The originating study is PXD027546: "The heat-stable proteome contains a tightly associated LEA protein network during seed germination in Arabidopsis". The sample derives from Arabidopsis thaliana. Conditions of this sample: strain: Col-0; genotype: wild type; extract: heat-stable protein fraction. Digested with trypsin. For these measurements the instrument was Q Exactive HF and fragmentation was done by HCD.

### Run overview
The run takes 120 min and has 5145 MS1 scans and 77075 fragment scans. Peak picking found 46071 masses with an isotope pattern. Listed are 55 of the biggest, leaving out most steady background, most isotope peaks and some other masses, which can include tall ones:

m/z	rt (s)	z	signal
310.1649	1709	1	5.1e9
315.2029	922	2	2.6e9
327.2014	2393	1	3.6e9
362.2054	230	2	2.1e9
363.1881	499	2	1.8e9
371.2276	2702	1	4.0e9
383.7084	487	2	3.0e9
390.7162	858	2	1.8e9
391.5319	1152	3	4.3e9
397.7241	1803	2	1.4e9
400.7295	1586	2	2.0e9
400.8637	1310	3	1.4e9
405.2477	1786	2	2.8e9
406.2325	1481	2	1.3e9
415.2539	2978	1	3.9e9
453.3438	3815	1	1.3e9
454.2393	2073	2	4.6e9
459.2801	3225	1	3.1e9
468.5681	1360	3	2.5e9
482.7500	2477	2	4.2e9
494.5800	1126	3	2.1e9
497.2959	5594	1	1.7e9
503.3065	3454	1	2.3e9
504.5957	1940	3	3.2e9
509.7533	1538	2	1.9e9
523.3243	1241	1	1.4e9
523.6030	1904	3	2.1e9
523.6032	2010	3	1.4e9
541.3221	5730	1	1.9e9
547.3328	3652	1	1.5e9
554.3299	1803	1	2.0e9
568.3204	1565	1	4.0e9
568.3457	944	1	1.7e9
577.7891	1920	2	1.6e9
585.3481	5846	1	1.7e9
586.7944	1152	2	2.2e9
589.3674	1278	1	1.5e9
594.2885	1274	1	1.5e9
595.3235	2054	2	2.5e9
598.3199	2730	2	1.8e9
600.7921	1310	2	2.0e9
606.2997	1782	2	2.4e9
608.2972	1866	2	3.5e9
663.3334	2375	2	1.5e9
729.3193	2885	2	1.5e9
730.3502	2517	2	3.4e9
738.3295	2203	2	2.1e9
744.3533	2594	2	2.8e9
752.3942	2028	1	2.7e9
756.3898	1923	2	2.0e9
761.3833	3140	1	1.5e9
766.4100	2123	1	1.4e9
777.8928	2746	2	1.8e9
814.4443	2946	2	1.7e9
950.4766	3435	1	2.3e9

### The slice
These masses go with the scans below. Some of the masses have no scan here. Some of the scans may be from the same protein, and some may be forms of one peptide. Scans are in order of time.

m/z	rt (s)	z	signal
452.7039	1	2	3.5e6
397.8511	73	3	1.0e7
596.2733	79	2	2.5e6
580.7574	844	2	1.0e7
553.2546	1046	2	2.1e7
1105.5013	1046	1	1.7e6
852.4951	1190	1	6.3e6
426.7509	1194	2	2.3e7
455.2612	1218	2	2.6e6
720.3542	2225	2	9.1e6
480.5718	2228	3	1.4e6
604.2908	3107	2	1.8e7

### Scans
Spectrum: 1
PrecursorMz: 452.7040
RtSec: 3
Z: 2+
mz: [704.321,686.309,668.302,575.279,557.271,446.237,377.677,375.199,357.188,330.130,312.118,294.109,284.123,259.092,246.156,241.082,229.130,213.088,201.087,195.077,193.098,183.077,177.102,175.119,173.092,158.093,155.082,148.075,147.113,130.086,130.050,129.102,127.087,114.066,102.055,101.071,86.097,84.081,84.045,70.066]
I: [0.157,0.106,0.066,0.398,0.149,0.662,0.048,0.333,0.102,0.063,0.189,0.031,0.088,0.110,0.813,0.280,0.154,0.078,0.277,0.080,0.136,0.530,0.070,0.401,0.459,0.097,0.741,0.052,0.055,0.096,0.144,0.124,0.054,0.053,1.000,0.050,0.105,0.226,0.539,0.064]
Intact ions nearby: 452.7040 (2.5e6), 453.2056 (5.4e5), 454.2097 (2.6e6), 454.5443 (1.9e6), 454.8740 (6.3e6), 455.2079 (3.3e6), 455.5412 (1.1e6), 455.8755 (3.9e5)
Peaks accounted for:
175.119,y1
246.156,y2
375.199,y3
446.237,y4
575.279,y5
704.321,y6
201.087,b2
330.130,b3
158.093,y1-NH3
229.130,y2-NH3
357.188,y3-H2O
557.271,y5-H2O
686.309,y6-H2O
183.077,b2-H2O
312.118,b3-H2O
102.055,a1
173.092,a2
241.082,internal EE-H2O
259.092,internal EE
84.045,immonium E-H2O
Sequence: EAEEAEAR (near certain, 99%)
From: RGG repeats nuclear RNA binding protein C (RGGC, Q9LVT8)

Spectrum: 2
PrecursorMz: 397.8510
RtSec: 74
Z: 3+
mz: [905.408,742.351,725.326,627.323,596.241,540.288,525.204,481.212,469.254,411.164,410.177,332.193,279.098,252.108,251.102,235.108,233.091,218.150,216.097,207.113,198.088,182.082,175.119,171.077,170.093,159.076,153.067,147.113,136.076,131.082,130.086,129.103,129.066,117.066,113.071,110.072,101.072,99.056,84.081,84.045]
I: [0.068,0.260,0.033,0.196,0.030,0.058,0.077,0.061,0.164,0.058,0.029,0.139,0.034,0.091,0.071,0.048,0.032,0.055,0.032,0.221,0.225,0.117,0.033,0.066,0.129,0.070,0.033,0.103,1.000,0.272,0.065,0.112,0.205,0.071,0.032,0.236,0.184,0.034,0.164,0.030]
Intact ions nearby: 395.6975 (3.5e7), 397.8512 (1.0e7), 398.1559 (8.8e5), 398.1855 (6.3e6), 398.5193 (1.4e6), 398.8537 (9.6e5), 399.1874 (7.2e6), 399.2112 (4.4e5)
Peaks accounted for:
147.113,y1
218.150,y2
332.193,y3
469.254,y4
540.288,y5
627.323,y6
742.351,y7
905.408,y8
129.066,b2
216.097,b3
129.103,y1-H2O
130.086,y1-NH3
725.326,y7-NH3
198.088,b3-H2O
101.072,a2
131.082,internal SA-CO
159.076,internal SA
207.113,internal AY-CO
235.108,internal AY
251.102,internal YD-CO
252.108,internal HN
279.098,internal YD
410.177,internal SAHN
411.164,internal DSAH
84.081,immonium K-NH3
110.072,immonium H
136.076,immonium Y
Sequence: AGSAYDSAHNAK (near certain, 99%)
From: Uncharacterized protein (C24_LOCUS20401, A0A5S9XZ69)

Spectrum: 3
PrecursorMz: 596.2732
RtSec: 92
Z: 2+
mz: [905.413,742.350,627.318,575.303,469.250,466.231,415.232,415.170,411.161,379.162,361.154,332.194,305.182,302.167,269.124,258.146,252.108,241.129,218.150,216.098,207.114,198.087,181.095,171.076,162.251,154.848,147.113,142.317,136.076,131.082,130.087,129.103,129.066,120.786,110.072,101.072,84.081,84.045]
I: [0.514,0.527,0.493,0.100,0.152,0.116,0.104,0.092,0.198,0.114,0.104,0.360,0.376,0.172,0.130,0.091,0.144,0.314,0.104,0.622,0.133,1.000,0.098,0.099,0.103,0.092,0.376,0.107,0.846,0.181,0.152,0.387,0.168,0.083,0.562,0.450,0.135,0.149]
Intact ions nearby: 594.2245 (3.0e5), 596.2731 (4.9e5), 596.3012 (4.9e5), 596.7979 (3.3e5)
The same neutral mass as scan 2, at another charge and at about the same time. Recurring here: scan 2's b3, y1, y2, y3, y4, y6, y7 and y8.
Peaks accounted for:
147.113,y1
218.150,y2
332.194,y3
469.250,y4
627.318,y6
742.350,y7
905.413,y8
129.066,b2
216.098,b3
129.103,y1-H2O
130.087,y1-NH3
198.087,b3-H2O
269.124,b4-H2O
101.072,a2
252.108,internal HN
379.162,internal GSAY
411.161,internal DSAH
84.081,immonium K-NH3
110.072,immonium H
136.076,immonium Y
Sequence: AGSAYDSAHNAK (near certain, 99%)
From: Uncharacterized protein (C24_LOCUS20401, A0A5S9XZ69)

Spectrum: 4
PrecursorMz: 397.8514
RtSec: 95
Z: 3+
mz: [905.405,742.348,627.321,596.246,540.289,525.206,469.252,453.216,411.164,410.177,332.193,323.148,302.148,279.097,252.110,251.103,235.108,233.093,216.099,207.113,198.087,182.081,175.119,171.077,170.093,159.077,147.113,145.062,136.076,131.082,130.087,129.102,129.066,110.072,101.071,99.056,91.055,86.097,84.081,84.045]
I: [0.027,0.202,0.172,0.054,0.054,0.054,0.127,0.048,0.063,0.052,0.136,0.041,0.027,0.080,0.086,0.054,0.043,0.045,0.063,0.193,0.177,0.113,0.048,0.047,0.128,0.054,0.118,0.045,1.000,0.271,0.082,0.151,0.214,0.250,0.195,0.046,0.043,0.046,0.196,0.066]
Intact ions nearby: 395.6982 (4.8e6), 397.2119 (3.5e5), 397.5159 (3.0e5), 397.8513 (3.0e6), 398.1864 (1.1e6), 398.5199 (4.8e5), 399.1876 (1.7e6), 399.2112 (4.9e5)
The same neutral mass as scan 3, in a different charge state and at about the same time. Recurring here: that scan's b2, b3, y1, y3, y4, y6, y7 and y8.
Peaks accounted for:
147.113,y1
332.193,y3
469.252,y4
540.289,y5
627.321,y6
742.348,y7
905.405,y8
129.066,b2
216.099,b3
129.102,y1-H2O
130.087,y1-NH3
198.087,b3-H2O
101.071,a2
131.082,internal SA-CO
145.062,internal GS
159.077,internal SA
207.113,internal AY-CO
235.108,internal AY
251.103,internal YD-CO
252.110,internal HN
279.097,internal YD
323.148,internal AHN
410.177,internal SAHN
411.164,internal DSAH
84.081,immonium K-NH3
110.072,immonium H
136.076,immonium Y
Sequence: AGSAYDSAHNAK (near certain, 99%)
From: Uncharacterized protein (C24_LOCUS20401, A0A5S9XZ69)

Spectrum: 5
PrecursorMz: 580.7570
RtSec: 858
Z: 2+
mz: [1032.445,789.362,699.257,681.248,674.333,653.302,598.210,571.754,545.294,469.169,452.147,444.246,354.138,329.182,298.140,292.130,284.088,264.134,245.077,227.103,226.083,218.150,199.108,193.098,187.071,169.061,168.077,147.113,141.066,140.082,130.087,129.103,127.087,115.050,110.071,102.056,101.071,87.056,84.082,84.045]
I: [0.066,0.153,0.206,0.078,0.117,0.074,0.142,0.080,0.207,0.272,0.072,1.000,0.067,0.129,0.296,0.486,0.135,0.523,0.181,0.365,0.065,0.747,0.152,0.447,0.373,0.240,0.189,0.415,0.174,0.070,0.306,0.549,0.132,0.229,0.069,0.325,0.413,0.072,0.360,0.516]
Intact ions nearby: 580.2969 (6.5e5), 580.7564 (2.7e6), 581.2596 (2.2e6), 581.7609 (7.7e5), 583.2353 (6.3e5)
Peaks accounted for:
147.113,y1
218.150,y2
444.246,y4
545.294,y5
674.333,y6
789.362,y7
1032.445,y10
129.103,y1-H2O
130.087,y1-NH3
329.182,y3-H2O
168.077,b2-H2O
169.061,b2-NH3
226.083,b3-NH3
354.138,b4-H2O
469.169,b5-H2O
598.210,b6-H2O
699.257,b7-H2O
101.071,a1
571.754,precursor-H2O(2+)
87.056,internal GG-CO
115.050,internal GG
187.071,internal GE
199.108,internal TP
227.103,internal PE
245.077,internal ED
298.140,internal PEA
84.045,immonium E-H2O
84.082,immonium K-NH3
102.056,immonium E
Sequence: QGGEDETPEAK (near certain, 99%)
From: RGG repeats nuclear RNA binding protein C (RGGC, Q9LVT8)

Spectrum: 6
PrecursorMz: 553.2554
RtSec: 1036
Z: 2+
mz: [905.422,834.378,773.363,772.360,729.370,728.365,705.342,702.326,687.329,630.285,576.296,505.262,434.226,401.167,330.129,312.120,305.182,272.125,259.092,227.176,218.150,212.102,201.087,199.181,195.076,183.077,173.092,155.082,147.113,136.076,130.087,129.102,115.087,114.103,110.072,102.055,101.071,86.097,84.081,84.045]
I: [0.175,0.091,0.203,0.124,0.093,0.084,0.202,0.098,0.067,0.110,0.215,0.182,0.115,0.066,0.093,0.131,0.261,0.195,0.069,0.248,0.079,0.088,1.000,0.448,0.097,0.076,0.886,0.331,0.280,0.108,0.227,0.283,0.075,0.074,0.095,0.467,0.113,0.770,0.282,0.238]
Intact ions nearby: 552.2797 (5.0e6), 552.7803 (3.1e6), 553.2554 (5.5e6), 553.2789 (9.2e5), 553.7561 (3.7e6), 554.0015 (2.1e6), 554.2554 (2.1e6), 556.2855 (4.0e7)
Peaks accounted for:
147.113,y1
218.150,y2
305.182,y3
434.226,y4
505.262,y5
576.296,y6
705.342,y7
834.378,y8
905.422,y9
201.087,b2
272.125,b3
401.167,b4
129.102,y1-H2O
130.087,y1-NH3
687.329,y7-H2O
183.077,b2-H2O
173.092,a2
259.092,internal EE
312.120,internal EAE-H2O
330.129,internal EAE
84.045,immonium E-H2O
84.081,immonium K-NH3
102.055,immonium E
Sequence: AEAEEAAESAK (near certain, 99%)
From: Uncharacterized protein (C24_LOCUS20401, A0A5S9XZ69)

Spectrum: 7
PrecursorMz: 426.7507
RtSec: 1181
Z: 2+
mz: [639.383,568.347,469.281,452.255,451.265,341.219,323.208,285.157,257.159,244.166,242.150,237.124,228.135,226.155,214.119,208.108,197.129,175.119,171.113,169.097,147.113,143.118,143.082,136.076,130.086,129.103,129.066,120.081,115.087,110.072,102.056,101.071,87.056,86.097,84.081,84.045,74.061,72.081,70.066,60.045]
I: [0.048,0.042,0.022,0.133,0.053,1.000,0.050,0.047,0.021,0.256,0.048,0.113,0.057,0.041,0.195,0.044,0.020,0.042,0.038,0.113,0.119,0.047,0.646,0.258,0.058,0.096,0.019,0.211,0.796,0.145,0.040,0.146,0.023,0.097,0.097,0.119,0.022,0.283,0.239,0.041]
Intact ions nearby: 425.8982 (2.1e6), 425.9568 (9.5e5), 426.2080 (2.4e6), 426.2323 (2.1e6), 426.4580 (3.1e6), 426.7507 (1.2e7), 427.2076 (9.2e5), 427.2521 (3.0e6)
Peaks accounted for:
147.113,y1
244.166,y2
341.219,y3
469.281,y4
568.347,y5
639.383,y6
143.082,b2
214.119,b3
285.157,b4
129.103,y1-H2O
130.086,y1-NH3
226.155,y2-H2O
323.208,y3-H2O
451.265,y4-H2O
452.255,y4-NH3
115.087,a2
257.159,a4
143.118,internal AV-CO
171.113,internal AV
228.135,internal VQ
242.150,internal AAV
70.066,immonium P
72.081,immonium V
84.045,immonium Q-NH3
84.081,immonium K-NH3
101.071,immonium Q
Sequence: AAAAVQPPK (near certain, 99%)
From: RGG repeats nuclear RNA binding protein C (RGGC, Q9LVT8)

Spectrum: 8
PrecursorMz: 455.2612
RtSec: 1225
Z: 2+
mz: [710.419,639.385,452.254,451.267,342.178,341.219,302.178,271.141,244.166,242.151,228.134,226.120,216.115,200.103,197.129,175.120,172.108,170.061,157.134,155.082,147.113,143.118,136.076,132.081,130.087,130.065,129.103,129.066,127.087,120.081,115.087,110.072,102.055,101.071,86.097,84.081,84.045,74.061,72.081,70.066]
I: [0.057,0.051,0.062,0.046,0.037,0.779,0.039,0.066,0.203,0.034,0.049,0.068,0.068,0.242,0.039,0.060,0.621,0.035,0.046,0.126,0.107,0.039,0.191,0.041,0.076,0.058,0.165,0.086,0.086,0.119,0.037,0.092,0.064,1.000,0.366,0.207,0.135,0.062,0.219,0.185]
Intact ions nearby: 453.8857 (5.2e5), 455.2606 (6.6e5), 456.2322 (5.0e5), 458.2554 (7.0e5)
Compared with scan 7, the neutral mass is about 57.02 Da heavier. The peaks in common include that scan's y1, y2, y3 and y6. Shifted by that mass: that scan's b2 to 200.103, b3 to 271.141, b4 to 342.178.
Peaks accounted for:
147.113,y1
244.166,y2
341.219,y3
639.385,y6
710.419,y7
129.066,b1
200.103,b2
271.141,b3
342.178,b4
129.103,y1-H2O
130.087,y1-NH3
451.267,y4-H2O
452.254,y4-NH3
101.071,a1
172.108,a2
226.120,internal QP
228.134,internal VQ
242.151,internal AAV
70.066,immonium P
72.081,immonium V
84.045,immonium Q-NH3
84.081,immonium K-NH3
Sequence: (+57.02)-AAAAVQPPK (very likely, 85%)
From: RGG repeats nuclear RNA binding protein C (RGGC, Q9LVT8)

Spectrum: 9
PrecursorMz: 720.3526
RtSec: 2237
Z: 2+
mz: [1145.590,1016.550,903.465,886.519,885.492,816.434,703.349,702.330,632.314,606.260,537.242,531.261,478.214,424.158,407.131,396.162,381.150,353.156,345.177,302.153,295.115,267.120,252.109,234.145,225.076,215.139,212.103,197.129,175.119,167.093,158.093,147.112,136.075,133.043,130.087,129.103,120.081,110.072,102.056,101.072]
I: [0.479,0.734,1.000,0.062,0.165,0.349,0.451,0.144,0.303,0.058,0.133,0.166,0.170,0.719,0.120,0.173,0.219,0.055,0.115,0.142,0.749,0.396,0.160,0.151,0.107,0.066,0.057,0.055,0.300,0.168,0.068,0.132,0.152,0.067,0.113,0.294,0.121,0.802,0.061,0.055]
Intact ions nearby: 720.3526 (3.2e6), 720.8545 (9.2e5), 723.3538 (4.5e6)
Peaks accounted for:
175.119,y1
531.261,y6
632.314,y7
703.349,y8
816.434,y9
903.465,y10
1016.550,y11
1145.590,y12
295.115,b3
424.158,b4
537.242,b5
158.093,y1-NH3
606.260,b6-H2O
267.120,a3
396.162,a4
102.056,immonium E
110.072,immonium H
Sequence: (+43.01)-GGHELSLATGNAGGR (very likely, 85%)
From: Superoxide dismutase [Cu-Zn] 1 (CSD1, P24704)

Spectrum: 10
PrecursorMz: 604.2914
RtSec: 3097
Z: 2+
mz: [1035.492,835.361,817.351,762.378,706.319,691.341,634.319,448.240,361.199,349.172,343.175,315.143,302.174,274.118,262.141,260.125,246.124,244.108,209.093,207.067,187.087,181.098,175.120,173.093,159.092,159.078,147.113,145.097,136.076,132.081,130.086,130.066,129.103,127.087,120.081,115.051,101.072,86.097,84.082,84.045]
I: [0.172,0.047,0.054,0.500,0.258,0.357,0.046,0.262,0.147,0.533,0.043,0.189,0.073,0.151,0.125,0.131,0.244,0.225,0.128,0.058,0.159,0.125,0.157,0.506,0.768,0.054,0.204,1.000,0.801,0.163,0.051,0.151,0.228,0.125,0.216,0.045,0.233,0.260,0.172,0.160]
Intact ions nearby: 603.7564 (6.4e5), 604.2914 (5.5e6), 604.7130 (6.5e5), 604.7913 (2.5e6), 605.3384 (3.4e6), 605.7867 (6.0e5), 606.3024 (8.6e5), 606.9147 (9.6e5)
Peaks accounted for:
147.113,y1
262.141,y2
349.172,y3
448.240,y4
634.319,y5
691.341,y6
762.378,y7
1035.492,y9
173.093,b2
260.125,b3
129.103,y1-H2O
130.086,y1-NH3
145.097,a2
159.078,internal AS
244.108,internal GW
246.124,internal SW-CO
274.118,internal SW
315.143,internal WAG
343.175,internal GWV
84.082,immonium K-NH3
159.092,immonium W
Sequence: TASWAGWVSDK (near certain, 99%)
From: Uncharacterized protein (C24_LOCUS20401, A0A5S9XZ69)

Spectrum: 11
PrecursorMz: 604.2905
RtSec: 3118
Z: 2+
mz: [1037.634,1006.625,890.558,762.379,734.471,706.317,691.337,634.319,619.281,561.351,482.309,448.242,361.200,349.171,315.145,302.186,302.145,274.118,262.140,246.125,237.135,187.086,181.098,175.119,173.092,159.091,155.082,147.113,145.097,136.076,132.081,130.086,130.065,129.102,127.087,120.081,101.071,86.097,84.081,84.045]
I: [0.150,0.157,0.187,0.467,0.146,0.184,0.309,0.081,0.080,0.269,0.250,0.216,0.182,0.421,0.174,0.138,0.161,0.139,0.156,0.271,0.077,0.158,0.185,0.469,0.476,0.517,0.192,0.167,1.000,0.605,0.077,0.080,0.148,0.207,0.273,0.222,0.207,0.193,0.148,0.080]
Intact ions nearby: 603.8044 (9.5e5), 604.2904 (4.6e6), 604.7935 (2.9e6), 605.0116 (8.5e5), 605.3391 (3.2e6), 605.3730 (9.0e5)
Same precursor as scan 10 and at about the same time. Recurring here: that scan's b2, y1, y2, y3, y4, y5, y6 and y7.
Peaks accounted for:
147.113,y1
262.140,y2
349.171,y3
448.242,y4
634.319,y5
691.337,y6
762.379,y7
173.092,b2
129.102,y1-H2O
130.086,y1-NH3
155.082,b2-H2O
145.097,a2
246.125,internal SW-CO
274.118,internal SW
315.145,internal WAG
84.081,immonium K-NH3
159.091,immonium W
Sequence: TASWAGWVSDK (near certain, 99%)
From: Uncharacterized protein (C24_LOCUS20401, A0A5S9XZ69)

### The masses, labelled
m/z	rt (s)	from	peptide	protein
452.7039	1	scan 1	EAEEAEAR	RGGC
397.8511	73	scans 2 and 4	AGSAYDSAHNAK	Uncharacterized protein (A0A5S9XZ69)
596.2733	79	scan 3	AGSAYDSAHNAK	Uncharacterized protein (A0A5S9XZ69)
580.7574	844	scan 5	QGGEDETPEAK	RGGC
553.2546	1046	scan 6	AEAEEAAESAK	Uncharacterized protein (A0A5S9XZ69)
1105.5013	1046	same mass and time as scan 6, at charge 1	AEAEEAAESAK	Uncharacterized protein (A0A5S9XZ69)
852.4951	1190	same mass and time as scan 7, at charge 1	AAAAVQPPK	RGGC
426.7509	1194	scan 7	AAAAVQPPK	RGGC
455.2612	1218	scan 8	(+57.02)-AAAAVQPPK	RGGC
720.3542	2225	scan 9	(+43.01)-GGHELSLATGNAGGR	CSD1
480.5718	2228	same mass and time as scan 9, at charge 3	(+43.01)-GGHELSLATGNAGGR	CSD1
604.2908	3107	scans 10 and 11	TASWAGWVSDK	Uncharacterized protein (A0A5S9XZ69)

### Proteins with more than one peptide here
- Scans 1, 5, 7 and 8: 3 peptides of RGG repeats nuclear RNA binding protein C (RGGC, Q9LVT8). These scans cover residues 31-39, 200-210 and 222-229 of its 357 residues.
- Scans 2, 3, 4, 6, 10 and 11: 3 peptides of Uncharacterized protein (C24_LOCUS20401, A0A5S9XZ69). These scans cover residues 65-75, 85-95 and 120-131 of its 370 residues.